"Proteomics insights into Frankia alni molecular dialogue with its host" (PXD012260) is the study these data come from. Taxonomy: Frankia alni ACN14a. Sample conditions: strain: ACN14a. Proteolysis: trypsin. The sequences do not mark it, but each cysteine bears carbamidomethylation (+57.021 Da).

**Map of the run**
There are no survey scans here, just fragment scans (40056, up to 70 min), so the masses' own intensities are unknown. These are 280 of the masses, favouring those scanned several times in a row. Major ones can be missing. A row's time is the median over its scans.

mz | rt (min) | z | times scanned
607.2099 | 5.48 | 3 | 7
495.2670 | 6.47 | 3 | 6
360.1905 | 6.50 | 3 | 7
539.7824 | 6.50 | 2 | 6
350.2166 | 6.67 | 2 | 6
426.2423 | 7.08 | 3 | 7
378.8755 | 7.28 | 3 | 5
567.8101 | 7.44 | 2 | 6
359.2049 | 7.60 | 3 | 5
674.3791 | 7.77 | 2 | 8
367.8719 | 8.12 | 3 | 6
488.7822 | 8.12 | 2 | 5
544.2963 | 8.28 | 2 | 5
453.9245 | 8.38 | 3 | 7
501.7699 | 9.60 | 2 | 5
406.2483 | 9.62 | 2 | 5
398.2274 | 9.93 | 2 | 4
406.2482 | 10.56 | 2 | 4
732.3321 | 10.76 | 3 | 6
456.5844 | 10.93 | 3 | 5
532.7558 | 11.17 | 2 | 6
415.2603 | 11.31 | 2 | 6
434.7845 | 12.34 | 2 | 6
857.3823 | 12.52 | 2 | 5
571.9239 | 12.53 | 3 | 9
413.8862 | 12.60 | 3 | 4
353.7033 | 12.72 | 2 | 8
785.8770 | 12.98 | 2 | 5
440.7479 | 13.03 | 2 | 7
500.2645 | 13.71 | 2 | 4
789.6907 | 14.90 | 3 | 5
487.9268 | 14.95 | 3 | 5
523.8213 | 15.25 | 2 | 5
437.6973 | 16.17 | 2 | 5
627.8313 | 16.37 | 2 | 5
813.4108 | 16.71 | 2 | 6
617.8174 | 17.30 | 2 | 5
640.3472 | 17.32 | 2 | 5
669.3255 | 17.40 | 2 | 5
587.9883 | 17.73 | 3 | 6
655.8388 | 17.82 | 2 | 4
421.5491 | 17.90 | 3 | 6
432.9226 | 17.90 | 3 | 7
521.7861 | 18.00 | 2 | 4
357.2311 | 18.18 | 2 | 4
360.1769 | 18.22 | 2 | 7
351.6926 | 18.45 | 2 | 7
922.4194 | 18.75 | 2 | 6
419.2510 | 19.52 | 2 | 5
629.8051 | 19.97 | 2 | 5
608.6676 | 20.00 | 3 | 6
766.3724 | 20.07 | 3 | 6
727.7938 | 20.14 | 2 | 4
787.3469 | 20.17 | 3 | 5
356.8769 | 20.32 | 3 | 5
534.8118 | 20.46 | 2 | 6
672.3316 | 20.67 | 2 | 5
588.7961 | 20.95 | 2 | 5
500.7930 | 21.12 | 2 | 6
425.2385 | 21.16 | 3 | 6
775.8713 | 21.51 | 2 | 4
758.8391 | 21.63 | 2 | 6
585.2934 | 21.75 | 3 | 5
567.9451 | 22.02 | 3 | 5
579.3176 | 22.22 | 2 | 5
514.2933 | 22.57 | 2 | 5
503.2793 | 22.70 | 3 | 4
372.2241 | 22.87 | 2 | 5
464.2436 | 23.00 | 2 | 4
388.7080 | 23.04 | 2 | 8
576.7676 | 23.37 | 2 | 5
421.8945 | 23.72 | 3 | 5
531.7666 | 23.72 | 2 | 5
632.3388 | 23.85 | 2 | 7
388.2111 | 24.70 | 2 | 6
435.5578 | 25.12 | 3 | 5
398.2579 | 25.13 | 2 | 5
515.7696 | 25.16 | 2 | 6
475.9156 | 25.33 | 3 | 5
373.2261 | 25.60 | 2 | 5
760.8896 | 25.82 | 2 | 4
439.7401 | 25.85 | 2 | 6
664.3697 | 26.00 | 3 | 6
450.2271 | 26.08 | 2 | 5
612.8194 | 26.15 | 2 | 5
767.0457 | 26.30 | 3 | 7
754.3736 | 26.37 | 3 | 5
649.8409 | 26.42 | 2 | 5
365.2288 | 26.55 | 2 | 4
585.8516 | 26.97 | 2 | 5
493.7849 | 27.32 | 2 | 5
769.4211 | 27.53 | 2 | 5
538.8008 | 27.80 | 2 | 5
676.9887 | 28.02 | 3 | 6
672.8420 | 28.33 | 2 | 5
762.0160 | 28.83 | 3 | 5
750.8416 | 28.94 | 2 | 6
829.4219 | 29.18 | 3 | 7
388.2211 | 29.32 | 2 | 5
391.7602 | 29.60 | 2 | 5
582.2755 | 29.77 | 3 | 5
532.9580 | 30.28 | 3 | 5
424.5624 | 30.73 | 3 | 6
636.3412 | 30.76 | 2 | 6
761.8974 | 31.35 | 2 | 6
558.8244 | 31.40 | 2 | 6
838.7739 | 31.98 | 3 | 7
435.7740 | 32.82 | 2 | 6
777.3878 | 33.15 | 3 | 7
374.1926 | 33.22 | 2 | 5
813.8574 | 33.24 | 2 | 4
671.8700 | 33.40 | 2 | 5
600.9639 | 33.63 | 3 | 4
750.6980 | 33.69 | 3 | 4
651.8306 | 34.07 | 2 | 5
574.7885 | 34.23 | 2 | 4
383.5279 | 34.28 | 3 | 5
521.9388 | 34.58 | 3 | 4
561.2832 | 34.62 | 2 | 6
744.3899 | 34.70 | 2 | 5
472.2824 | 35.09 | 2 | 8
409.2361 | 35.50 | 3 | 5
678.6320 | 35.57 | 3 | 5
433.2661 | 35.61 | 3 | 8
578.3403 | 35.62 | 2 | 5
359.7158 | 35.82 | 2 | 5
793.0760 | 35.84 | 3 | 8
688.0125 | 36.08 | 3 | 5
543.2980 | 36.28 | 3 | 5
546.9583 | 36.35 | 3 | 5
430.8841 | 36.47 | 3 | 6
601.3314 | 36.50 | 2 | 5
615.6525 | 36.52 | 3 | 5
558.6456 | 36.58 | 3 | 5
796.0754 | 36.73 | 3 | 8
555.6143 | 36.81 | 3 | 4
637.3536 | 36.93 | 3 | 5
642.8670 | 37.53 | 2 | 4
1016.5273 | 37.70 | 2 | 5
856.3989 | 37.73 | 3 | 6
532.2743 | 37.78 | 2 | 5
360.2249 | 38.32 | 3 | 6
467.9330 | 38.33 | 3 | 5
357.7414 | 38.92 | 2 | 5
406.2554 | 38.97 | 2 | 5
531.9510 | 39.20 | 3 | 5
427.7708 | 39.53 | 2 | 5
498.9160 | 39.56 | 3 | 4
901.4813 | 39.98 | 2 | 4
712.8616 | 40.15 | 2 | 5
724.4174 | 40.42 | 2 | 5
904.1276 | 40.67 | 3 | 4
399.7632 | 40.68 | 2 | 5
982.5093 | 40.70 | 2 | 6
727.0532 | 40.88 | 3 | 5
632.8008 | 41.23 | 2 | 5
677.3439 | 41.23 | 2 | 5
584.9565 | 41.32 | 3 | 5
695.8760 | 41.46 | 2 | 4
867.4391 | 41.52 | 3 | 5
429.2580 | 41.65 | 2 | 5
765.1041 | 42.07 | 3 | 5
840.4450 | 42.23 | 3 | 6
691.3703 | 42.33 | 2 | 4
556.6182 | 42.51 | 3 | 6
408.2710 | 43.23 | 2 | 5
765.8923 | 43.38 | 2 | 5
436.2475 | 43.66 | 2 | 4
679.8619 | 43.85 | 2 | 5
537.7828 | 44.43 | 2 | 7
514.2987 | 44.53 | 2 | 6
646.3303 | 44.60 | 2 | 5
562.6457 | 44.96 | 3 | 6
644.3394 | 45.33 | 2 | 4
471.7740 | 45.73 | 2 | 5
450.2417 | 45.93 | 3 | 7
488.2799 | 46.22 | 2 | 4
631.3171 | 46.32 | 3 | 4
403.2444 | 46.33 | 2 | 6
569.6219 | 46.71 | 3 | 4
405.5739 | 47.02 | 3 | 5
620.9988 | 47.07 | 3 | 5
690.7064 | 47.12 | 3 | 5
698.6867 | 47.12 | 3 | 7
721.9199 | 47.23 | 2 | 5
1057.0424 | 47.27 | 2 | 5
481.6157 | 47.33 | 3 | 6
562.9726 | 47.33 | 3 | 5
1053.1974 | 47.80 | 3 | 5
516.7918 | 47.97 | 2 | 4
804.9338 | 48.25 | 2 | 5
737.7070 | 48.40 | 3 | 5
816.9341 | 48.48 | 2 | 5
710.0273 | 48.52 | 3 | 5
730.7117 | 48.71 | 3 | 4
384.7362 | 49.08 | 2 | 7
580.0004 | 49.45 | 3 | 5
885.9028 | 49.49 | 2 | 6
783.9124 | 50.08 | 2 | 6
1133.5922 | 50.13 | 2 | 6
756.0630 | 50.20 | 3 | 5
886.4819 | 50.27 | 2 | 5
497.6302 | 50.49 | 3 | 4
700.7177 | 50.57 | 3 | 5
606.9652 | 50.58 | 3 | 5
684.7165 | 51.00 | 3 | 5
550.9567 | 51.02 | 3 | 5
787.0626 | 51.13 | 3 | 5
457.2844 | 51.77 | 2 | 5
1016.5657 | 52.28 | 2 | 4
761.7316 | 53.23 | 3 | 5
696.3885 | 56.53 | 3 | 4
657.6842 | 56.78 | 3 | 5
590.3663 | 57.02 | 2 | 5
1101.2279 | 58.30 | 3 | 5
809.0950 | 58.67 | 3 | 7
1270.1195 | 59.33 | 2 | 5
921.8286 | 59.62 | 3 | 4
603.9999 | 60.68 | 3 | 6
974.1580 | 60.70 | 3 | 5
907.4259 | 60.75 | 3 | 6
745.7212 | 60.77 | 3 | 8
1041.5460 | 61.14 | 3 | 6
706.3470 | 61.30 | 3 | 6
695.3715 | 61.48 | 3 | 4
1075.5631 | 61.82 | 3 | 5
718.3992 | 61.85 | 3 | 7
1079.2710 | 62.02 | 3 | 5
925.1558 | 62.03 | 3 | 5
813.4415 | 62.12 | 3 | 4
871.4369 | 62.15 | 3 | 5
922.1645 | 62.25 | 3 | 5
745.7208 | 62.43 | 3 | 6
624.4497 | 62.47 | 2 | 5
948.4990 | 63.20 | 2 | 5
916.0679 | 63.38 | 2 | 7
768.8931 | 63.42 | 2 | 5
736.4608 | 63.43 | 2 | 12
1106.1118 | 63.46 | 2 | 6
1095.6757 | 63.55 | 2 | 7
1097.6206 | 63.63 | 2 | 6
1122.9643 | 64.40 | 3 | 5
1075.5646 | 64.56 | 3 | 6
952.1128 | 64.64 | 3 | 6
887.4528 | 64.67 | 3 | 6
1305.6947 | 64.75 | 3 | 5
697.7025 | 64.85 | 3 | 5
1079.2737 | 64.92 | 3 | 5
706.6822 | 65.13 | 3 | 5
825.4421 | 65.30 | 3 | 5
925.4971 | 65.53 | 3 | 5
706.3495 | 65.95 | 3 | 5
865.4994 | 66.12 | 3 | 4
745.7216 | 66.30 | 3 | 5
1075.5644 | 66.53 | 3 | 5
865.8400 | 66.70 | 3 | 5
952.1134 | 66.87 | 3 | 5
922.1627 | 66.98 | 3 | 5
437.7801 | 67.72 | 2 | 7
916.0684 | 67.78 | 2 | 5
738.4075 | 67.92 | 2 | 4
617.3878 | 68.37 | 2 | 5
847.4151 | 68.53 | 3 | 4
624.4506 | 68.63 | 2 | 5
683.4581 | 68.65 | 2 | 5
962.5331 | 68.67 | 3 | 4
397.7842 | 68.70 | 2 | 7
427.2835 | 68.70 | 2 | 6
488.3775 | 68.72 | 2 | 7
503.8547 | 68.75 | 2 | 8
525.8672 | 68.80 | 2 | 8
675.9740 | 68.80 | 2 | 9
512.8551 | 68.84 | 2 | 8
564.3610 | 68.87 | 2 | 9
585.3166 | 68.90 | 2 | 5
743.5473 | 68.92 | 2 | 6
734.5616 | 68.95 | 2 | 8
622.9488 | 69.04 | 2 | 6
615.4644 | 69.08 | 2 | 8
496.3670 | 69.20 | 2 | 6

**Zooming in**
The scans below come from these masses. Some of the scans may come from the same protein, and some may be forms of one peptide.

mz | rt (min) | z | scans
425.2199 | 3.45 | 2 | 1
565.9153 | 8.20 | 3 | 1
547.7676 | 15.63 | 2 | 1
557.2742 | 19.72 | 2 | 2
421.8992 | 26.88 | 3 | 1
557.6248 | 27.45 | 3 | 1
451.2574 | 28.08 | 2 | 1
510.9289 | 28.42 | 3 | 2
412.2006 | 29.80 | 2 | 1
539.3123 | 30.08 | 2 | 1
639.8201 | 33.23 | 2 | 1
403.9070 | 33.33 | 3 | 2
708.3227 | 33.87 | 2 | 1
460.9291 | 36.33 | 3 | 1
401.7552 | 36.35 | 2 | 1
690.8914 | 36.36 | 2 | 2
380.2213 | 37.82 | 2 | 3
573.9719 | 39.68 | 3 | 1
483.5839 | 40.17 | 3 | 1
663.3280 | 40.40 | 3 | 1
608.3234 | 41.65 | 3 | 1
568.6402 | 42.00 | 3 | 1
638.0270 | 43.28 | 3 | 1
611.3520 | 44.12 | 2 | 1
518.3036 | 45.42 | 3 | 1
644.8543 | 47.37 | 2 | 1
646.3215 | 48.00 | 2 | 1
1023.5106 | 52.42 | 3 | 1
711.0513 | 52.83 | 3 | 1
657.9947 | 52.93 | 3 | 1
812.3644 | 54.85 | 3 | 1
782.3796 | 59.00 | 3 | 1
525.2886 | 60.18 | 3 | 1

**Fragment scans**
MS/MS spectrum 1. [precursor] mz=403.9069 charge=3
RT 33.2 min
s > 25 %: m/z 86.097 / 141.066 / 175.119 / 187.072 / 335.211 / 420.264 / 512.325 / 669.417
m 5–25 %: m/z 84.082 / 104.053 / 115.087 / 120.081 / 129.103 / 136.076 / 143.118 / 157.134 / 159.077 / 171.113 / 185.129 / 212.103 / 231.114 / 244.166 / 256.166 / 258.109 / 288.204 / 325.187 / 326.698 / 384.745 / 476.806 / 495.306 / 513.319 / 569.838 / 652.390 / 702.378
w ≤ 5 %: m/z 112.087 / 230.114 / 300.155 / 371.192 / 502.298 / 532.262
Sequence: ADALAVPAGLRR (near certain, 99%)
Protein: Uncharacterized protein (FRAAL1240, Q0RRB9)
Fragment ions: 335.211 y6++, 420.264 y8++, 86.097 L/I immonium, 187.072 b2, 175.119 y1, 669.417 y6, 512.325 y10++, 185.129 internal AL, 476.806 y9++, 159.077 a2, 384.745 y7++, 258.109 b3, 157.134 internal AL-CO, 143.118 internal AV-CO, 256.166 internal ALA, 326.698 y6-NH3++, 652.390 y6-NH3, 325.187 internal VPAG, 495.306 internal PAGLR, 569.838 y11++, 171.113 internal AV, 112.087 R-NH3 immonium, 300.155 internal DAL, 230.114 a3, 371.192 b4

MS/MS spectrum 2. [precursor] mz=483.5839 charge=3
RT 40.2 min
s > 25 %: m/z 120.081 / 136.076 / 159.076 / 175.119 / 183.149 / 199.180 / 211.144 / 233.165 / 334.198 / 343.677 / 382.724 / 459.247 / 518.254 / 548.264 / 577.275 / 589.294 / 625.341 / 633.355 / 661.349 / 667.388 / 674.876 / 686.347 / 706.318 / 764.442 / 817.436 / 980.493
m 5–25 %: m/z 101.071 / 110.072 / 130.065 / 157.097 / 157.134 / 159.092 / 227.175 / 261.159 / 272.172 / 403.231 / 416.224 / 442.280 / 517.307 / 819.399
Sequence: RMPYLTPADIDR picked at isotope +1 (near certain, 99%)
Protein: Uncharacterized protein (FRAAL1240, Q0RRB9)
Fragment ions: 175.119 y1, 686.347 y6, 548.264 b4, 661.349 b5, 343.677 y6++, 589.294 y5, 136.076 Y immonium, 633.355 a5, 518.254 y4, 403.231 y3

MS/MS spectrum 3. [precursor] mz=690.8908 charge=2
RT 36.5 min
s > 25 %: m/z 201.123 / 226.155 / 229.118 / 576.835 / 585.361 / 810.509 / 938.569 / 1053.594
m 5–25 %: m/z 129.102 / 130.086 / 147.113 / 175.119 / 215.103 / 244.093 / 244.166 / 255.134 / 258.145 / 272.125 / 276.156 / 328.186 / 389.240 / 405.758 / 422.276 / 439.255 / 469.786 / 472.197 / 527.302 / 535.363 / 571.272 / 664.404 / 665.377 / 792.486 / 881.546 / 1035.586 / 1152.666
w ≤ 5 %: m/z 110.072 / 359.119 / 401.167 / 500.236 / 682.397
Sequence: DLVDGAPKPVLEK (near certain, 99%)
Protein: Large ribosomal subunit protein bL12 (rplL, Q0RRT2)
Fragment ions: 229.118 b2, 201.123 a2, 810.509 y7, 1053.594 y10, 585.361 y5, 226.155 internal PK, 938.569 y9, 576.835 y11++, 147.113 y1, 129.102 y1-H2O, 664.404 internal PKPVLE, 469.786 y9++, 1152.666 y11, 527.302 y10++, 130.086 y1-NH3, 535.363 internal PKPVL, 328.186 b3, 258.145 y2-H2O, 276.156 y2, 389.240 y3, 405.758 y7++, 272.125 internal VDG, 881.546 y8, 422.276 internal PKPV, 439.255 internal PVLE, 244.093 internal DGA, 215.103 internal VD, 1035.586 y10-H2O, 571.272 b6, 500.236 b5

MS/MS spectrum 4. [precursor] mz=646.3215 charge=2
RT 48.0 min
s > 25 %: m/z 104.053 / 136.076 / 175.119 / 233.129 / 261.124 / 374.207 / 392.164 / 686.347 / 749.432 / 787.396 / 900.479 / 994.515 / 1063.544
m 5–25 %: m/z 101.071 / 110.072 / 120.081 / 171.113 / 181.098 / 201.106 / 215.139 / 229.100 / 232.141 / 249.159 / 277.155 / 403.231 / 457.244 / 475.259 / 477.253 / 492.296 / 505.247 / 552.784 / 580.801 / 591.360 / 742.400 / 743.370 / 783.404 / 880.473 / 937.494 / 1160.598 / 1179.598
Sequence: MPYLTPADIDR (near certain, 99%)
Protein: Uncharacterized protein (FRAAL1240, Q0RRB9)
Fragment ions: 686.347 y6, 787.396 y7, 392.164 b3, 900.479 y8, 1063.544 y9, 175.119 y1, 261.124 internal PY, 136.076 Y immonium, 233.129 internal PY-CO, 104.053 M immonium, 374.207 internal PYL, 403.231 y3, 201.106 a2, 229.100 b2, 1160.598 y10, 505.247 b4, 580.801 y10++, 475.259 internal PYLT, 249.159 internal YL-CO, 477.253 a4, 215.139 internal LT, 277.155 internal YL

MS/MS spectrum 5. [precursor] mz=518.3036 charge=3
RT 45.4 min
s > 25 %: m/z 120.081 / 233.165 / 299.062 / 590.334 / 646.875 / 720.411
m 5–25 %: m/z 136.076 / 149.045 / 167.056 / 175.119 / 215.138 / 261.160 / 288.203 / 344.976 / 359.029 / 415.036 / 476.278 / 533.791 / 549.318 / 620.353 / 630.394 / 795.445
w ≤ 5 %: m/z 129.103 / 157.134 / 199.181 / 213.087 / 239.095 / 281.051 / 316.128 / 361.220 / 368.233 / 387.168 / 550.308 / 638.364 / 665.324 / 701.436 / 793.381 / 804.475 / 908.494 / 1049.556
Sequence: LFLLDRPAGGQPLR (near certain, 99%)
Protein: Glutamine amidotransferase (FRAAL3589, Q0RJS9)
Fragment ions: 646.875 y12++, 120.081 F immonium, 233.165 a2, 590.334 y11++, 720.411 y13++, 261.160 b2, 476.278 y9++, 175.119 y1, 795.445 y8, 533.791 y10++, 288.203 y2, 368.233 y3-NH3, 638.364 y12-NH3++, 1049.556 y10-NH3

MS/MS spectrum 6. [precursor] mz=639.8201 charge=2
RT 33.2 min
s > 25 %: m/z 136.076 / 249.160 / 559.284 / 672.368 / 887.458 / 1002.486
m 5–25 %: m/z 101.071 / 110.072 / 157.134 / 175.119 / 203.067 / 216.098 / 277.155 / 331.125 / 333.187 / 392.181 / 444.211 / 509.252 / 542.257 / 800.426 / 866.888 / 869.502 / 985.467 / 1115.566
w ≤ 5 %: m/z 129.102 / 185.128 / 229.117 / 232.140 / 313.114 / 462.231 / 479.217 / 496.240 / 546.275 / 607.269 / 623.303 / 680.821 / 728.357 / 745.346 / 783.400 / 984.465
Sequence: YLDSQLPETGR (near certain, 99%)
Protein: Uncharacterized protein (FRAAL1240, Q0RRB9)
Fragment ions: 559.284 y5, 136.076 Y immonium, 249.160 a2, 1002.486 y9, 672.368 y6, 887.458 y8, 277.155 b2, 392.181 b3, 333.187 y3, 800.426 y7, 175.119 y1, 216.098 internal SQ, 331.125 internal DSQ, 542.257 y5-NH3, 985.467 y9-NH3, 101.071 Q immonium, 444.211 internal LDSQ, 203.067 internal DS, 1115.566 y10, 783.400 y7-NH3, 313.114 internal DSQ-H2O, 232.140 y2, 607.269 b5, 229.117 internal LD, 462.231 y4, 479.217 b4

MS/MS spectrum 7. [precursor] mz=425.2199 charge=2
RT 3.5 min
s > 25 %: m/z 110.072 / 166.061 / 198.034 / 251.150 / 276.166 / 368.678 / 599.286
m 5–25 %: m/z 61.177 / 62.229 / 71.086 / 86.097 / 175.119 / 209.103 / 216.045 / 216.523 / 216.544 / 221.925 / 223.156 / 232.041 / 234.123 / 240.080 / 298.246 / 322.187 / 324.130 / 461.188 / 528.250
Sequence: LHAHDTR (near certain, 99%)
Protein: Uncharacterized protein (FRAAL1240, Q0RRB9)
Fragment ions: 276.166 y2, 251.150 b2, 599.286 y5, 368.678 y6++, 110.072 H immonium, 209.103 internal HA, 528.250 y4, 223.156 a2, 461.188 internal HAHD, 322.187 b3, 175.119 y1, 324.130 internal AHD, 86.097 L/I immonium

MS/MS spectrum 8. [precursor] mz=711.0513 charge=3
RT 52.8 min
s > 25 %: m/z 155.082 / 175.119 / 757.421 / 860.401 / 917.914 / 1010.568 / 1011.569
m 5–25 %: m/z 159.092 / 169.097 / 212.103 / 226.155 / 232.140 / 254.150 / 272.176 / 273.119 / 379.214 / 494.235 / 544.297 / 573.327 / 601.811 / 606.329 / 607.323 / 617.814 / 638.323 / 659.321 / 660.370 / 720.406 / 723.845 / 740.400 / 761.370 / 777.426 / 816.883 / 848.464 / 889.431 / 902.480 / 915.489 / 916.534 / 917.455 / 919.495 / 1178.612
Sequence: KLDILGLYLATNQAAM[Oxidation]SHR (long shot, 25%); or DVLASALAADVAMETVLTKGR (long shot, 5%)
Protein: Uncharacterized protein (FRAAL1240, Q0RRB9), if the peptide is right
Fragment ions (top candidate): 175.119 y1, 916.534 b8

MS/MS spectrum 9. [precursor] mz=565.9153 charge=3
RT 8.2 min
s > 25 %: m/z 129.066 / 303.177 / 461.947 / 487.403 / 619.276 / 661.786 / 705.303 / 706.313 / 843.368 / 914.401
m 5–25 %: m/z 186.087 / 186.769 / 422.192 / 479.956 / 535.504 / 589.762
Sequence: AGGTSGSTYAHSGGSDGAR (near certain, 99%)
Protein: Thiolase (FRAAL3404, Q0RKB0)
Fragment ions: 706.313 y8, 661.786 y14++, 705.303 y15++, 303.177 y3, 843.368 y9, 129.066 b2, 619.276 b8, 914.401 y10, 186.087 b3, 422.192 y9++, 589.762 y12++

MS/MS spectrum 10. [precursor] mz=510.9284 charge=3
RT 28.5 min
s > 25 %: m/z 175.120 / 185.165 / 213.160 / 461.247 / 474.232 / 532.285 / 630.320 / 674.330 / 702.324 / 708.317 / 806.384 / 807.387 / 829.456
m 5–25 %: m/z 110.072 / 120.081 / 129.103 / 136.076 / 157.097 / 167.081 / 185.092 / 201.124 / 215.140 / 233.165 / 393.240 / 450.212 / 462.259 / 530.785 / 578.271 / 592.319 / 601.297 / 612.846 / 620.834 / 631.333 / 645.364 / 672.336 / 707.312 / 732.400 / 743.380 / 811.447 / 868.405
Sequence: RSETPMPSLASAGAR (near certain, 99%)
Protein: Uncharacterized protein (FRAAL1240, Q0RRB9)
Fragment ions: 175.120 y1, 702.324 b6, 474.232 b4, 532.285 y6, 829.456 y9, 674.330 a6, 461.247 y5, 732.400 y8, 645.364 y7, 868.405 b8-H2O, 811.447 y9-H2O
Another precursor seems to contribute: LVVEQMSGR, charge 2, m/z 509.77; its peaks: 213.160 b2, 450.212 y4, 578.271 y5, 707.312 y6, 806.384 y7

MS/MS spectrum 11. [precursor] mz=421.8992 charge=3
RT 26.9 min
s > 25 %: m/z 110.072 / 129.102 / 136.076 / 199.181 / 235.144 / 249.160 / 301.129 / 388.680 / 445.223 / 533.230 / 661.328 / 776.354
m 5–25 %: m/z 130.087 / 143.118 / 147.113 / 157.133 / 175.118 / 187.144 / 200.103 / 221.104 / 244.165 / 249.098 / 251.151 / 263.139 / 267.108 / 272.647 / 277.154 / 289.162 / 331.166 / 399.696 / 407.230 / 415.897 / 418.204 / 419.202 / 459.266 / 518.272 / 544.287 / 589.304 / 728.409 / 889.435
Sequence: EHGLVAIHYPK (near certain, 99%)
Protein: Uncharacterized protein (FRAAL1240, Q0RRB9)
Fragment ions: 136.076 Y immonium, 110.072 H immonium, 129.102 y1-H2O, 244.165 y2, 249.098 b2-H2O, 147.113 y1, 407.230 y3, 272.647 y4++, 419.202 b4-H2O, 518.272 b5-H2O, 267.108 b2, 130.087 y1-NH3, 544.287 y4, 415.897 precursor-H2O+++, 728.409 y6, 589.304 b6-H2O

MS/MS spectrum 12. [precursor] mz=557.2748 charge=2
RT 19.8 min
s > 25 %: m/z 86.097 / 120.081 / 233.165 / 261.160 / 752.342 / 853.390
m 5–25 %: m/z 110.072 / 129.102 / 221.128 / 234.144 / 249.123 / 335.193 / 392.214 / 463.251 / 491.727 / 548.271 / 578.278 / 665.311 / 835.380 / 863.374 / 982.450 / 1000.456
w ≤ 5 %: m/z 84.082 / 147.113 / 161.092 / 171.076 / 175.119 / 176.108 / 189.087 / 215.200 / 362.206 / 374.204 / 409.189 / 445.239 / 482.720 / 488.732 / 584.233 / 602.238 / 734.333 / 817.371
Sequence: IFTSSDAGTSK (near certain, 99%)
Protein: Uncharacterized protein (FRAAL1240, Q0RRB9)
Fragment ions: 86.097 L/I immonium, 233.165 a2, 853.390 y9, 120.081 F immonium, 261.160 b2, 752.342 y8, 463.251 y5, 491.727 y10-H2O++, 665.311 y7, 1000.456 y10, 392.214 y4, 835.380 y9-H2O, 249.123 internal FT, 982.450 y10-H2O, 578.278 y6, 129.102 y1-H2O, 335.193 y3, 548.271 precursor-H2O++, 221.128 internal FT-CO, 234.144 y2, 362.206 b3, 147.113 y1, 734.333 y8-H2O, 189.087 internal TS, 445.239 y5-H2O, 374.204 y4-H2O, 171.076 internal TS-H2O, 161.092 internal TS-CO, 84.082 K-NH3 immonium

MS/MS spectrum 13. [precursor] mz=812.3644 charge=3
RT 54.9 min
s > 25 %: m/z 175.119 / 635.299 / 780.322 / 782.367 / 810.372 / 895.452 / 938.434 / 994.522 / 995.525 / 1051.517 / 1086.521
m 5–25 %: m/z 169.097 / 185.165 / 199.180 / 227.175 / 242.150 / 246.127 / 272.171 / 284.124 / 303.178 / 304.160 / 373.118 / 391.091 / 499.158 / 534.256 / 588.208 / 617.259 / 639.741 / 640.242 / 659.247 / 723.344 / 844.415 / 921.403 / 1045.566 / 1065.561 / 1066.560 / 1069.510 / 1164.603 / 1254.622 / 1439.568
Sequence: unidentified
Several fragments fit a peptide of similar m/z: LLDCDYPCDSGAAVIFTTEER, charge 3, m/z 811.36; its peaks: 175.119 y1, 227.175 b2, 304.160 y2, 617.259 b5, 635.299 y5, 780.322 b6, 782.367 y6, 895.452 y7, 994.522 y8, 1065.561 y9

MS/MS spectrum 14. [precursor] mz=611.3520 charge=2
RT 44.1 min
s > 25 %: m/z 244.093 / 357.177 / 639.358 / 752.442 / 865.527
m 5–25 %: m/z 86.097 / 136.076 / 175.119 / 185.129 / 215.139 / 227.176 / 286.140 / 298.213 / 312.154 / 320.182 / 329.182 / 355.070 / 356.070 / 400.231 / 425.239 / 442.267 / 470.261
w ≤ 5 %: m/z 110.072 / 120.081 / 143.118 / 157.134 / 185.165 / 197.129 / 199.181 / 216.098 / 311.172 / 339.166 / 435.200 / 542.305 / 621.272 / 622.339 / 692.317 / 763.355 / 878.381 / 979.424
Sequence: GDALILPAAGPAR (near certain, 99%)
Protein: Uncharacterized protein (FRAAL1240, Q0RRB9)
Fragment ions: 639.358 y7, 752.442 y8, 244.093 b3, 357.177 b4, 865.527 y9, 86.097 L/I immonium, 470.261 b5, 329.182 a4, 442.267 a5, 175.119 y1, 320.182 y7++, 185.129 internal AL, 227.176 internal LI, 298.213 internal ALI, 400.231 y4, 199.181 internal LI-CO, 542.305 y6, 339.166 b4-H2O, 157.134 internal AL-CO, 216.098 a3

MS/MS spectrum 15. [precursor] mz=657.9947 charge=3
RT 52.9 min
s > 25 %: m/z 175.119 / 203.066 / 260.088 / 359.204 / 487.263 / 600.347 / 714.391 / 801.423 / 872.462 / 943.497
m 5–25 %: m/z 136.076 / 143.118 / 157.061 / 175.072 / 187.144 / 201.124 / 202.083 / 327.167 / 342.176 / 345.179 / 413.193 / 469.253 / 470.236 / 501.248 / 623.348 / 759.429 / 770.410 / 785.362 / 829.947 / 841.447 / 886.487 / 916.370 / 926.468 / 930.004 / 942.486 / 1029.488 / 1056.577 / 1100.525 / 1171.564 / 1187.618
Sequence: SDGLFQHMLAASNLQPSR (near certain, 99%)
Protein: Uncharacterized protein (FRAAL1240, Q0RRB9)
Fragment ions: 359.204 y3, 801.423 y7, 487.263 y4, 943.497 y9, 260.088 b3, 600.347 y5, 872.462 y8, 175.119 y1, 714.391 y6, 203.066 b2, 1056.577 y10, 1100.525 b10, 1029.488 b9, 175.072 a2, 470.236 y4-NH3, 342.176 y3-NH3, 1187.618 y11, 785.362 b7, 1171.564 b11, 202.083 internal SN, 926.468 y9-NH3, 413.193 internal FQH, 469.253 y4-H2O

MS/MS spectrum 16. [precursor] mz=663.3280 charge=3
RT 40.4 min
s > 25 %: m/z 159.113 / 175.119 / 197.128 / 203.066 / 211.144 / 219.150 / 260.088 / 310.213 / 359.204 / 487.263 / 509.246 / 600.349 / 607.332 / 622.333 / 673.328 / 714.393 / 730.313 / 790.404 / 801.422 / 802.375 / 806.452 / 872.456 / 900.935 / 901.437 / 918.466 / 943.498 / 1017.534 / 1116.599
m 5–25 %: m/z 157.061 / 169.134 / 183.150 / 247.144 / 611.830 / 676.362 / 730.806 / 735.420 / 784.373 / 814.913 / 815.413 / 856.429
Compared with scan 15, this peptide measures about 16.00 Da heavier. Shared peaks include scan 15's y1, y3, y4, y5, y6, y7, y8 and y9.
Sequence: SDGLFQHM[Oxidation]LAASNLQPSR (near certain, 99%)
Protein: Uncharacterized protein (FRAAL1240, Q0RRB9)
Fragment ions: 359.204 y3, 872.456 y8, 175.119 y1, 487.263 y4, 260.088 b3, 801.422 y7, 943.498 y9, 600.349 y5, 714.393 y6, 203.066 b2, 856.429 y15-NH3++
Another precursor seems to contribute: LPVVQNATDLTR, charge 2, m/z 663.87; its peaks: 211.144 b2, 310.213 b3, 676.362 y6, 790.404 y7, 918.466 y8, 1017.534 y9, 1116.599 y10

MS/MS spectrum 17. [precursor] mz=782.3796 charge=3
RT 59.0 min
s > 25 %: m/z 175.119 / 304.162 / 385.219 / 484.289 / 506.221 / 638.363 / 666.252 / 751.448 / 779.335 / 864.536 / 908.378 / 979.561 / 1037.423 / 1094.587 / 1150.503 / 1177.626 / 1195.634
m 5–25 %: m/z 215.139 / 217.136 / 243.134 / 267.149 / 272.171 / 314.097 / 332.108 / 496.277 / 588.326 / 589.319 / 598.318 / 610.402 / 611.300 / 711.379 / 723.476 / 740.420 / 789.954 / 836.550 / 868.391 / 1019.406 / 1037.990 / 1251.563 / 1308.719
Sequence: RLDVPGLLDDTLEELCSDER (near certain, 99%)
Protein: Uncharacterized protein (FRAAL1240, Q0RRB9)
Fragment ions: 1037.423 y8, 751.448 b7, 666.252 y5, 304.162 y2, 484.289 b4, 908.378 y7, 779.335 y6, 385.219 b3, 864.536 b8, 175.119 y1, 638.363 b6, 506.221 y4, 1094.587 b10, 1177.626 b11-H2O, 1195.634 b11, 1150.503 y9, 979.561 b9, 598.318 b11++, 1019.406 y8-H2O, 589.319 b11-H2O++, 314.097 internal DDT-H2O, 1308.719 b12, 611.300 internal PGLLDD, 243.134 internal LE, 215.139 internal TL, 496.277 internal PGLLD, 332.108 internal DDT, 1251.563 y10

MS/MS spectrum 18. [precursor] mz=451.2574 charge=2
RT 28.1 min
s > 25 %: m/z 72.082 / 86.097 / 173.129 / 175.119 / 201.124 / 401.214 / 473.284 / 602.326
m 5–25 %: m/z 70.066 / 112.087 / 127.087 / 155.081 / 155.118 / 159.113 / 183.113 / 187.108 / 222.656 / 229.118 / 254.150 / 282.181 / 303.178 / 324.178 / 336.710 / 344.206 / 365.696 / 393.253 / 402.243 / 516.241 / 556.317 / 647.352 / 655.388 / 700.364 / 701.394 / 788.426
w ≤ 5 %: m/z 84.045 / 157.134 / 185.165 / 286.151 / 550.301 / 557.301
Sequence: LSVEAVGAR (near certain, 99%)
Protein: Uncharacterized protein (FRAAL1240, Q0RRB9)
Fragment ions: 86.097 L/I immonium, 201.124 b2, 72.082 V immonium, 602.326 y6, 175.119 y1, 473.284 y5, 173.129 a2, 229.118 internal VE, 701.394 y7, 788.426 y8, 303.178 y3, 183.113 b2-H2O, 282.181 b3-H2O, 159.113 internal SV-CO, 402.243 y4, 187.108 internal SV, 112.087 R-NH3 immonium, 286.151 y3-NH3, 84.045 E-H2O immonium

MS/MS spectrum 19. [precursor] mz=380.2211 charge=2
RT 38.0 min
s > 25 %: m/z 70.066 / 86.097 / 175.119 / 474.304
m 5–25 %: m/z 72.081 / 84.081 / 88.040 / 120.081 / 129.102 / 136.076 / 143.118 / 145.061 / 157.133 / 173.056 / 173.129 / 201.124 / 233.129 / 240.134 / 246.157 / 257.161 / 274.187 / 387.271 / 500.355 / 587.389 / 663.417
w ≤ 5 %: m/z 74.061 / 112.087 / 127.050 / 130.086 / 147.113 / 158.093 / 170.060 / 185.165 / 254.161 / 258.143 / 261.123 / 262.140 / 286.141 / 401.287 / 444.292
Sequence: DGLSLVR (near certain, 99%)
Protein: Uncharacterized protein (FRAAL1240, Q0RRB9)
Fragment ions: 86.097 L/I immonium, 474.304 y4, 175.119 y1, 387.271 y3, 72.081 V immonium, 274.187 y2, 173.056 b2, 173.129 internal LS-CO, 201.124 internal LS, 145.061 a2, 88.040 a1, 257.161 y2-NH3, 587.389 y5, 158.093 y1-NH3, 286.141 b3, 258.143 a3, 112.087 R-NH3 immonium

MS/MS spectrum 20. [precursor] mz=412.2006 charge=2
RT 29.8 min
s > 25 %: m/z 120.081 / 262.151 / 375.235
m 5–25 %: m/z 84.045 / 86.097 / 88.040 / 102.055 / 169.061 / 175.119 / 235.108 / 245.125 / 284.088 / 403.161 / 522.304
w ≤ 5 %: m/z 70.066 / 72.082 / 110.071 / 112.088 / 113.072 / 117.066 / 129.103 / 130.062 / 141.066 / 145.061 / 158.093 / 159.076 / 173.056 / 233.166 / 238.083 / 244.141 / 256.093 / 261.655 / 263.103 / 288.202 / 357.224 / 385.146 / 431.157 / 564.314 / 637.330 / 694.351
Sequence: EGDFLSR (near certain, 99%)
Protein: Uncharacterized protein (FRAAL1240, Q0RRB9)
Fragment ions: 120.081 F immonium, 262.151 y2, 375.235 y3, 175.119 y1, 522.304 y4, 86.097 L/I immonium, 235.108 internal DF-CO, 169.061 b2-H2O, 102.055 a1, 284.088 b3-H2O, 88.040 D immonium, 84.045 E-H2O immonium, 245.125 y2-NH3, 637.330 y5, 357.224 y3-H2O, 261.655 y4++, 145.061 internal GD-CO, 158.093 y1-NH3, 263.103 internal DF, 244.141 y2-H2O, 159.076 a2, 431.157 b4-H2O, 694.351 y6, 112.088 R-NH3 immonium, 173.056 internal GD

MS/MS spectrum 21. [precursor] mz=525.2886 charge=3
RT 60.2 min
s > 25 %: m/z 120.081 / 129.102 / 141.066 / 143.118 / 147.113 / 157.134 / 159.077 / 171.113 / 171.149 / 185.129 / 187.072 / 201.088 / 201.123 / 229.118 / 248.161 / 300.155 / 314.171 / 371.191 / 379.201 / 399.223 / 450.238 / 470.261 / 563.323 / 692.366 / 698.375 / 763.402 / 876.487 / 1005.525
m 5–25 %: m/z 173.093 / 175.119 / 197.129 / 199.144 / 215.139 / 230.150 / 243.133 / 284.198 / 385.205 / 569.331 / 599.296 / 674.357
Sequence: ADLAVVELAELAMTK (near certain, 99%)
Protein: Uncharacterized protein (FRAAL1240, Q0RRB9)
Fragment ions: 763.402 y7, 692.366 y6, 300.155 b3, 450.238 y4, 248.161 y2, 563.323 y5, 470.261 b5, 379.201 y3, 371.191 b4, 314.171 internal ELA, 229.118 internal DL, 185.129 internal LA, 876.487 y8, 187.072 b2, 201.088 internal AE, 1005.525 y9, 159.077 a2, 399.223 internal DLAV, 171.113 internal AV, 147.113 y1, 157.134 internal LA-CO, 171.149 internal VV-CO, 201.123 internal DL-CO, 129.102 y1-H2O, 698.375 b7, 143.118 internal AV-CO, 569.331 b6, 284.198 internal LAV, 199.144 internal VV, 230.150 y2-H2O, 215.139 internal EL-CO, 674.357 y6-H2O, 243.133 internal EL, 173.093 internal AE-CO

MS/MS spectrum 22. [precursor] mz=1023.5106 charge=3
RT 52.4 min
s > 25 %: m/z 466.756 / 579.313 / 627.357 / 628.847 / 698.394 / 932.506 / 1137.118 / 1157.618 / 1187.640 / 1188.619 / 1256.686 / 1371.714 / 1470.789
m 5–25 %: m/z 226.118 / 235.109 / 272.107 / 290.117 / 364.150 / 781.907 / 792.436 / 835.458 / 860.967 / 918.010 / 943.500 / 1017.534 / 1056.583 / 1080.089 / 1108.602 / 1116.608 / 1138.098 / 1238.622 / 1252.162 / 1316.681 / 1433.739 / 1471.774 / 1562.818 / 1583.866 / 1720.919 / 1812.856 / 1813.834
Sequence: IFTSSDAGTSKSDGLFQHMLAASNLQPSR picked at isotope +2 (toss-up, 60%)
Protein: Uncharacterized protein (FRAAL1240, Q0RRB9), if the peptide is right
Fragment ions: 1187.640 y11, 943.500 y9, 1056.583 y10

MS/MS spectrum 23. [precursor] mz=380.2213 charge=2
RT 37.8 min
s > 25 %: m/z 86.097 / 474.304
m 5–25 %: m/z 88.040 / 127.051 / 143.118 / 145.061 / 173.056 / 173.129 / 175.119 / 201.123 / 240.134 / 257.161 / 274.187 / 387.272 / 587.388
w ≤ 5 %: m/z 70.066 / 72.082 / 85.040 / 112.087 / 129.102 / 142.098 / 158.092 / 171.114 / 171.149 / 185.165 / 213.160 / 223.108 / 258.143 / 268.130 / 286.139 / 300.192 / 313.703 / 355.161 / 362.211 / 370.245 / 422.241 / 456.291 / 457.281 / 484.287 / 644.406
Same precursor as scan 19 and at about the same time. Shared peaks include scan 19's b2, b3, y1, y2, y3, y4 and y5.
Sequence: DGLSLVR (near certain, 99%)
Protein: Uncharacterized protein (FRAAL1240, Q0RRB9)
Fragment ions: 86.097 L/I immonium, 474.304 y4, 175.119 y1, 387.272 y3, 173.056 b2, 274.187 y2, 145.061 a2, 201.123 internal LS, 88.040 a1, 143.118 internal GL-CO, 587.388 y5, 257.161 y2-NH3, 173.129 internal LS-CO, 258.143 a3, 72.082 V immonium, 286.139 b3, 355.161 b4-H2O, 158.092 y1-NH3, 457.281 y4-NH3, 456.291 y4-H2O, 171.114 internal GL, 185.165 internal LV-CO, 112.087 R-NH3 immonium, 313.703 y6-H2O++, 644.406 y6, 300.192 internal SLV, 213.160 internal LV, 268.130 b3-H2O, 370.245 y3-NH3

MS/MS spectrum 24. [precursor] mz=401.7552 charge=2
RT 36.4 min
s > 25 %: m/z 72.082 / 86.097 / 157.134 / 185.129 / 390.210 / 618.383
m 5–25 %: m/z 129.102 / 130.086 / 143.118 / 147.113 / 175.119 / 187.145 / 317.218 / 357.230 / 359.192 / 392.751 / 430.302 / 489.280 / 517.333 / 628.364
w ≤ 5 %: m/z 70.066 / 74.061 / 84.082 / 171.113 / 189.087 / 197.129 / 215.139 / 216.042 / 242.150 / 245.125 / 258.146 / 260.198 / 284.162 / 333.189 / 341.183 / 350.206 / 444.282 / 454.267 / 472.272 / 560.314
Sequence: ALTSLGLK (near certain, 99%)
Protein: Large ribosomal subunit protein bL12 (rplL, Q0RRT2)
Fragment ions: 157.134 a2, 86.097 L/I immonium, 618.383 y6, 185.129 b2, 317.218 y3, 517.333 y5, 147.113 y1, 430.302 y4, 129.102 y1-H2O, 359.192 internal TSLG, 130.086 y1-NH3, 392.751 precursor-H2O++, 187.145 internal LT-CO, 357.230 y7-H2O++, 143.118 internal LG-CO, 260.198 y2, 74.061 T immonium, 171.113 internal LG, 189.087 internal TS, 84.082 K-NH3 immonium, 215.139 internal LT, 258.146 internal SLG, 197.129 internal LT-H2O
Another precursor seems to contribute: LADTLGAAVGASR, charge 3, m/z 401.22; its peaks: 175.119 y1, 333.189 y3, 390.210 y4, 489.280 y5, 560.314 y6

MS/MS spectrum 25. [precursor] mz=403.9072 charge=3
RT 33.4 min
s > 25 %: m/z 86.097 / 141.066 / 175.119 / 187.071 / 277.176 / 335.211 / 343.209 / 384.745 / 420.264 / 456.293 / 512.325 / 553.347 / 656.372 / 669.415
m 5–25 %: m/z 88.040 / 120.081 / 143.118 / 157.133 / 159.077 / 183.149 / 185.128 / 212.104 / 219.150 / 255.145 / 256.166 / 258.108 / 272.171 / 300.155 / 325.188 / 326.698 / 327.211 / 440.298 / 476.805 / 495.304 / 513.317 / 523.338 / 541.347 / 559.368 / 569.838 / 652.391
The same precursor as scan 1 and at about the same time. Recurring here: that scan's y1, y6, y6++, y7++, y8++, y9++, y10++ and y11++.
Sequence: ADALAVPAGLRR (near certain, 99%)
Protein: Uncharacterized protein (FRAAL1240, Q0RRB9)
Fragment ions: 335.211 y6++, 420.264 y8++, 187.071 b2, 86.097 L/I immonium, 175.119 y1, 669.415 y6, 512.325 y10++, 384.745 y7++, 185.128 internal AL, 159.077 a2, 476.805 y9++, 258.108 b3, 157.133 internal AL-CO, 256.166 internal ALA, 327.211 internal GLR, 652.391 y6-NH3, 326.698 y6-NH3++, 569.838 y11++, 325.188 internal VPAG, 88.040 D immonium, 495.304 internal PAGLR, 300.155 internal DAL

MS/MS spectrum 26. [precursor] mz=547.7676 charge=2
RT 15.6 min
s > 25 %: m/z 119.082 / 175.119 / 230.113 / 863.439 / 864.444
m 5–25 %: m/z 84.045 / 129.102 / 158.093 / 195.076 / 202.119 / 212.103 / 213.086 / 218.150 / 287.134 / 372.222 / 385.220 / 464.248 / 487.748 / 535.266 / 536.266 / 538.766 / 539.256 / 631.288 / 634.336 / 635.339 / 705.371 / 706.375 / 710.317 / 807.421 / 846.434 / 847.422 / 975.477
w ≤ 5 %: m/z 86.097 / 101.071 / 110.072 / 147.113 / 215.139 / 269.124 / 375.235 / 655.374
Sequence: RLDMDSTTR (very likely, 90%)
Protein: Endolytic murein transglycosylase (mltG, Q0RF67)
Fragment ions: 175.119 y1, 539.256 precursor-NH3++, 464.248 y4, 631.288 b5, 385.220 b3, 158.093 y1-NH3, 710.317 y6, 538.766 precursor-H2O++, 86.097 L/I immonium
Another precursor seems to contribute: TQGTAVCTVR, charge 2, m/z 546.78; its peaks: 230.113 b2, 287.134 b3, 375.235 y3, 535.266 y4, 634.336 y5, 705.371 y6, 863.439 y8

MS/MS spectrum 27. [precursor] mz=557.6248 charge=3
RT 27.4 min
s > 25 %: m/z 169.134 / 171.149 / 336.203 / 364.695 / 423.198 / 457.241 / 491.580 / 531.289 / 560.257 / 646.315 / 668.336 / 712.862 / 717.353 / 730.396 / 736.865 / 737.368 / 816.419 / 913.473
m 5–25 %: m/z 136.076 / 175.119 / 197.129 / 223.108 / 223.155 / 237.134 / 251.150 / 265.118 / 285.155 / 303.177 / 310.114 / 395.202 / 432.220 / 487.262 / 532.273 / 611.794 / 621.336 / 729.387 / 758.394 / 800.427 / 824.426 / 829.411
Sequence: VVHLGDHPVADVEGAR (near certain, 99%)
Protein: Uncharacterized protein (FRAAL1240, Q0RRB9)
Fragment ions: 717.353 y7, 913.473 y9, 171.149 a2, 169.134 internal PV-CO, 531.289 y5, 336.203 b3, 668.336 y13++, 816.419 y8, 491.580 y14+++, 423.198 internal HLGD, 457.241 y9++, 646.315 y6, 737.368 y14++ M+1, 730.396 a7, 736.865 y14++, 251.150 internal HL, 175.119 y1, 197.129 internal PV, 303.177 y3, 611.794 y12++, 758.394 b7, 223.155 internal HL-CO, 621.336 b6, 310.114 internal GDH, 432.220 y4, 237.134 internal VH

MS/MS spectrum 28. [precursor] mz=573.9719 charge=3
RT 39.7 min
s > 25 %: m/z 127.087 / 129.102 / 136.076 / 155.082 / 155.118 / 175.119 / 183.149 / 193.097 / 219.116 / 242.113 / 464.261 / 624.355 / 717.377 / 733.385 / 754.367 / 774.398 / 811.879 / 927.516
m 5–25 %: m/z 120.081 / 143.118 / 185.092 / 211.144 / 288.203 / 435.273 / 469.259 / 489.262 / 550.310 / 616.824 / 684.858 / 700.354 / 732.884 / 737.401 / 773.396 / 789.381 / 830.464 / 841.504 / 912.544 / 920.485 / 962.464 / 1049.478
Sequence: M[Oxidation]VPEPTHAFVLLGHR (very likely, 90%)
Protein: Uncharacterized protein (FRAAL1240, Q0RRB9)
Fragment ions: 219.116 a2, 175.119 y1, 624.355 y11++, 773.396 b14++, 912.544 y8, 841.504 y7, 737.401 y13++, 120.081 F immonium

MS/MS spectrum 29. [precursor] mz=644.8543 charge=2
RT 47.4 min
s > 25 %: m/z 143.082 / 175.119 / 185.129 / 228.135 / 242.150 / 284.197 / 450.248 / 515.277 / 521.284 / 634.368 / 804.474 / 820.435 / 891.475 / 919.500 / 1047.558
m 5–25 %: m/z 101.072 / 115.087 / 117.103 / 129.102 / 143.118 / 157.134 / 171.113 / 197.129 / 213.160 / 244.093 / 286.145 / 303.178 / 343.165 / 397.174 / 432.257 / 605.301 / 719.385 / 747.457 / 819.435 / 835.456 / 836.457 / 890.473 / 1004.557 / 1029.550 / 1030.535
Sequence: AAVQDGILAFQR (near certain, 99%)
Protein: Uncharacterized protein (FRAAL1240, Q0RRB9)
Fragment ions: 919.500 y8, 634.368 y5, 804.474 y7, 1047.558 y9, 228.135 internal VQ, 521.284 y4, 185.129 internal LA, 175.119 y1, 143.082 b2, 242.150 b3, 284.197 internal GIL, 450.248 y3, 515.277 y9-H2O++, 1030.535 y9-NH3, 244.093 internal QD, 157.134 internal LA-CO, 101.072 Q immonium, 115.087 a2, 747.457 y6, 303.178 y2, 171.113 internal AV, 143.118 internal AV-CO, 1029.550 y9-H2O

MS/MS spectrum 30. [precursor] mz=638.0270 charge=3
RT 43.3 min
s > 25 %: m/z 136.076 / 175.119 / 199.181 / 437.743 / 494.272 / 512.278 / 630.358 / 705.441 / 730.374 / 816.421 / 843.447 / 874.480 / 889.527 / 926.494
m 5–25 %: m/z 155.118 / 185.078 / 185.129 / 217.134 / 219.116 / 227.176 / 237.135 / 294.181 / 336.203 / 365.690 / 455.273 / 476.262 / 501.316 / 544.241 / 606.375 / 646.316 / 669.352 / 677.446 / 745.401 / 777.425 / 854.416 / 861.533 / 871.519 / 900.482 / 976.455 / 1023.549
Sequence: RPPLAAVPSPPVPEVTER (very likely, 90%)
Protein: TetR-family transcriptional regulator (FRAAL3433, Q0RK81)
Fragment ions: 512.278 y9++, 730.374 y6, 175.119 y1, 705.441 b7, 926.494 y8, 889.527 b9, 677.446 a7, 606.375 b6, 237.135 b2-NH3, 871.519 b9-H2O, 1023.549 y9, 861.533 a9, 365.690 y6++, 294.181 internal PPV
Another precursor seems to contribute: VHVASPPGYEPFEQVVR, charge 3, m/z 637.66; its peaks: 336.203 b3, 494.272 b5, 501.316 y4, 630.358 y5, 745.401 b8, 777.425 y6, 874.480 y7

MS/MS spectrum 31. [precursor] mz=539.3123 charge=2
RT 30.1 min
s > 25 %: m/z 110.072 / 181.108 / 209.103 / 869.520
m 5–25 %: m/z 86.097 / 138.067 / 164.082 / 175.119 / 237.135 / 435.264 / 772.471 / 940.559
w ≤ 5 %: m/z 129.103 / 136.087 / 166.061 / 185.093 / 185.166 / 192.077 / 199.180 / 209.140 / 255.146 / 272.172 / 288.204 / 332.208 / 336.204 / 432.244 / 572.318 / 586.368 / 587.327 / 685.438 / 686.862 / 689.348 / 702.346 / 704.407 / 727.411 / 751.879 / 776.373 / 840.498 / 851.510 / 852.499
Sequence: HAPSVGQLLR (near certain, 99%)
Protein: Uncharacterized protein (FRAAL1240, Q0RRB9)
Fragment ions: 869.520 y8, 209.103 b2, 181.108 a2, 110.072 H immonium, 86.097 L/I immonium, 940.559 y9, 175.119 y1, 772.471 y7, 435.264 y8++, 586.368 y5, 852.499 y8-NH3, 685.438 y6, 851.510 y8-H2O, 288.204 y2, 185.093 internal PS

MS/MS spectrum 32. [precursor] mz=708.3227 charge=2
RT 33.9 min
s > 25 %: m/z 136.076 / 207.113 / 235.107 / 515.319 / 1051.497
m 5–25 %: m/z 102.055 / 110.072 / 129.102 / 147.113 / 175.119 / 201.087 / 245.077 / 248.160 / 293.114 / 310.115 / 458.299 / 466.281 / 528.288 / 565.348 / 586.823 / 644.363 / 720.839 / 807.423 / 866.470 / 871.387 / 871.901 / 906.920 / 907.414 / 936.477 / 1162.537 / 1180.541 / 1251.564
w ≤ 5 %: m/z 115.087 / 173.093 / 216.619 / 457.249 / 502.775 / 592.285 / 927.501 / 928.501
Sequence: YAEDEYEGPLTK picked at isotope +1 (near certain, 99%)
Protein: Endolytic murein transglycosylase (mltG, Q0RF67)
Fragment ions: 136.076 Y immonium, 207.113 a2, 235.107 b2, 515.319 y5, 1051.497 y9, 807.423 y7, 1180.541 y10, 129.102 y1-H2O, 644.363 y6, 1251.564 y11, 248.160 y2, 458.299 y4, 936.477 y8, 147.113 y1, 201.087 internal AE, 245.077 internal ED, 293.114 internal EY, 102.055 E immonium, 1162.537 y10-H2O, 173.093 internal AE-CO

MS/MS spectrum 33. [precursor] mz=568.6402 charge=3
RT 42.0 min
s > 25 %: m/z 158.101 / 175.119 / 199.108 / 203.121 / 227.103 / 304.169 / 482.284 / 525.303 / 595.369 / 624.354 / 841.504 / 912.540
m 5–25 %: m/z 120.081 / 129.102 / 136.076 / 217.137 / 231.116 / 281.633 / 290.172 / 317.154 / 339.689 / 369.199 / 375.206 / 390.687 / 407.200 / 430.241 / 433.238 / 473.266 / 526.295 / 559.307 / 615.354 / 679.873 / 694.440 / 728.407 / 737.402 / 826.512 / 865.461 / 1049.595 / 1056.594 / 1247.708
Relative to scan 28, this peptide measures about 16.00 Da lighter. The peaks in common include scan 28's y1, y7, y8, y11++ and y13++.
Sequence: MVPEPTHAFVLLGHR (near certain, 99%)
Protein: Uncharacterized protein (FRAAL1240, Q0RRB9)
Fragment ions: 203.121 a2, 624.354 y11++, 199.108 internal PT, 841.504 y7, 912.540 y8, 227.103 internal PE, 525.303 y9++, 175.119 y1, 595.369 y5, 482.284 y4, 737.402 y13++, 369.199 y3, 694.440 y6, 231.116 b2, 1049.595 y9, 679.873 y12-H2O++, 120.081 F immonium, 1247.708 y11, 615.354 y11-H2O++

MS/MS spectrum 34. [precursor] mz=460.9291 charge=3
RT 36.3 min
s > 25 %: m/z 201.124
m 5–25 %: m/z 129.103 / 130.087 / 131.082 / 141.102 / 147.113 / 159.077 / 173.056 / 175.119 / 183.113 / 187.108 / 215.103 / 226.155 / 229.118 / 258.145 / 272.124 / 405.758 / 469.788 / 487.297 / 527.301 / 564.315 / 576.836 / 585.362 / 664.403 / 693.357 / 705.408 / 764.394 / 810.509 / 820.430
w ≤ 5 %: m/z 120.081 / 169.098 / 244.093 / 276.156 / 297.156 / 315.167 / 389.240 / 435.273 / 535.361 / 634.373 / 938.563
Same neutral mass as scan 3, in a different charge state and at about the same time. Shared peaks include scan 3's y3, y5, y7, y7++, y9, y9++, y10++ and y11++.
Sequence: DLVDGAPKPVLEK (near certain, 99%)
Protein: Large ribosomal subunit protein bL12 (rplL, Q0RRT2)
Fragment ions: 201.124 a2, 810.509 y7, 527.301 y10++, 576.836 y11++, 585.362 y5, 229.118 b2, 272.124 internal VDG, 226.155 internal PK, 469.788 y9++, 129.103 y1-H2O, 215.103 internal VD, 405.758 y7++, 147.113 y1, 130.087 y1-NH3, 173.056 internal DG, 664.403 internal PKPVLE, 187.108 internal VD-CO, 141.102 internal AP-CO, 258.145 y2-H2O, 535.361 internal PKPVL, 276.156 y2, 169.098 internal AP, 244.093 internal DGA, 938.563 y9, 389.240 y3
Another precursor seems to contribute: SAAEELFR, charge 2, m/z 461.74; its peaks: 159.077 b2, 175.119 y1, 435.273 y3, 564.315 y4, 693.357 y5, 764.394 y6

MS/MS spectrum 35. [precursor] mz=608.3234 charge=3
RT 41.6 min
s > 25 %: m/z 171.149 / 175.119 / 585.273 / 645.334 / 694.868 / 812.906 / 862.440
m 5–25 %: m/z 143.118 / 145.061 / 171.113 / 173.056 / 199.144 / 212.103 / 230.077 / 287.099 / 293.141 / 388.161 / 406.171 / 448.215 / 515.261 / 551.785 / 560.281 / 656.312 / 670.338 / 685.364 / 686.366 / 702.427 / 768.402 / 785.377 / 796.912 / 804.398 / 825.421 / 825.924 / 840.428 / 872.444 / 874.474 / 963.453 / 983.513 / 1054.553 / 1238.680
Sequence: VVGLDRDLDALAHSGER (very likely, 90%)
Protein: Ribosomal RNA small subunit methyltransferase H (rsmH, Q0RNP9)
Fragment ions: 812.906 y15++, 171.149 a2, 175.119 y1, 585.273 y5, 862.440 y16++, 656.312 y6, 448.215 y4, 1054.553 b10, 983.513 b9, 293.141 y5++, 1238.680 b12, 199.144 b2, 840.428 y8, 670.338 y12++, 804.398 y15-NH3++

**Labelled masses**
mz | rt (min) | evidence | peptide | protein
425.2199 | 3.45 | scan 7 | LHAHDTR | Uncharacterized protein (Q0RRB9)
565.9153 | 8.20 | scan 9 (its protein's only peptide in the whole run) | AGGTSGSTYAHSGGSDGAR | Thiolase (Q0RKB0) (rests on one peptide)
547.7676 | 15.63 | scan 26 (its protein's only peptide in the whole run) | RLDMDSTTR | mltG (rests on one peptide)
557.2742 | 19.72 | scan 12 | IFTSSDAGTSK | Uncharacterized protein (Q0RRB9)
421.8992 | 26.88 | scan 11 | EHGLVAIHYPK | Uncharacterized protein (Q0RRB9)
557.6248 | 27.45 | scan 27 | VVHLGDHPVADVEGAR | Uncharacterized protein (Q0RRB9)
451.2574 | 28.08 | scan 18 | LSVEAVGAR | Uncharacterized protein (Q0RRB9)
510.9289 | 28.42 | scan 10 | RSETPMPSLASAGAR | Uncharacterized protein (Q0RRB9)
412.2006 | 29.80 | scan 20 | EGDFLSR | Uncharacterized protein (Q0RRB9)
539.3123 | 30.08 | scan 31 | HAPSVGQLLR | Uncharacterized protein (Q0RRB9)
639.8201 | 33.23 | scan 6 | YLDSQLPETGR | Uncharacterized protein (Q0RRB9)
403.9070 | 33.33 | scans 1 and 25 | ADALAVPAGLRR | Uncharacterized protein (Q0RRB9)
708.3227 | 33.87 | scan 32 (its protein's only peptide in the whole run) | YAEDEYEGPLTK picked at isotope +1 | mltG (rests on one peptide)
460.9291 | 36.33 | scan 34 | DLVDGAPKPVLEK | rplL
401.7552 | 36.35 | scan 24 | ALTSLGLK | rplL
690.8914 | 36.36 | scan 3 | DLVDGAPKPVLEK | rplL
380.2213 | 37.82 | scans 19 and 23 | DGLSLVR | Uncharacterized protein (Q0RRB9)
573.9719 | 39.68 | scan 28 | M[Oxidation]VPEPTHAFVLLGHR | Uncharacterized protein (Q0RRB9)
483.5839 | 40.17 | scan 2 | RMPYLTPADIDR picked at isotope +1 | Uncharacterized protein (Q0RRB9)
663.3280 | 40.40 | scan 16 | SDGLFQHM[Oxidation]LAASNLQPSR | Uncharacterized protein (Q0RRB9)
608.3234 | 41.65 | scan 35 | VVGLDRDLDALAHSGER | rsmH
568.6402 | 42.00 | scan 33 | MVPEPTHAFVLLGHR | Uncharacterized protein (Q0RRB9)
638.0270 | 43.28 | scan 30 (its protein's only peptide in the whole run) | RPPLAAVPSPPVPEVTER | TetR-family transcriptional regulator (Q0RK81) (rests on one peptide)
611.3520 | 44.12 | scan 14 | GDALILPAAGPAR | Uncharacterized protein (Q0RRB9)
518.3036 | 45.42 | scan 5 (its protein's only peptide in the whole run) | LFLLDRPAGGQPLR | Glutamine amidotransferase (Q0RJS9) (rests on one peptide)
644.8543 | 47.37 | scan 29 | AAVQDGILAFQR | Uncharacterized protein (Q0RRB9)
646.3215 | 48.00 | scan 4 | MPYLTPADIDR | Uncharacterized protein (Q0RRB9)
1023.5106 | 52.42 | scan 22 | IFTSSDAGTSKSDGLFQHMLAASNLQPSR picked at isotope +2 (uncertain) | Uncharacterized protein (Q0RRB9), if the peptide is right
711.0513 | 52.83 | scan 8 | KLDILGLYLATNQAAM[Oxidation]SHR (only a guess) | Uncharacterized protein (Q0RRB9), if the peptide is right
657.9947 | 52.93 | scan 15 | SDGLFQHMLAASNLQPSR | Uncharacterized protein (Q0RRB9)
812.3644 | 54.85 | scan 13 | unlabelled | -
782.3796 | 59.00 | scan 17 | RLDVPGLLDDTLEELCSDER | Uncharacterized protein (Q0RRB9)
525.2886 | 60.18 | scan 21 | ADLAVVELAELAMTK | Uncharacterized protein (Q0RRB9)

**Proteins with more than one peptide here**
- Scans 1, 2, 4, 6, 7, 10, 11, 12, 14, 15, 16, 17, 18, 19, 20, 21, 23, 25, 27, 28, 29, 31 and 33: 19 peptides of Uncharacterized protein (FRAAL1240, Q0RRB9). These scans cover residues 34-48, 77-83, 124-138, 173-228, 272-283, 321-327, 371-380, 399-418, 437-447, 557-568, 575-589, 636-647, 718-733 and 831-843 of its 862 residues. Scans 8 and 22 may belong here too.
- Scans 3, 24 and 34: 2 peptides of Large ribosomal subunit protein bL12 (rplL, Q0RRT2). These scans cover residues 84-91 and 95-107 of its 130 residues.
- Scans 26 and 32: 2 peptides of Endolytic murein transglycosylase (mltG, Q0RF67). These scans cover residues 409-429 of its 505 residues.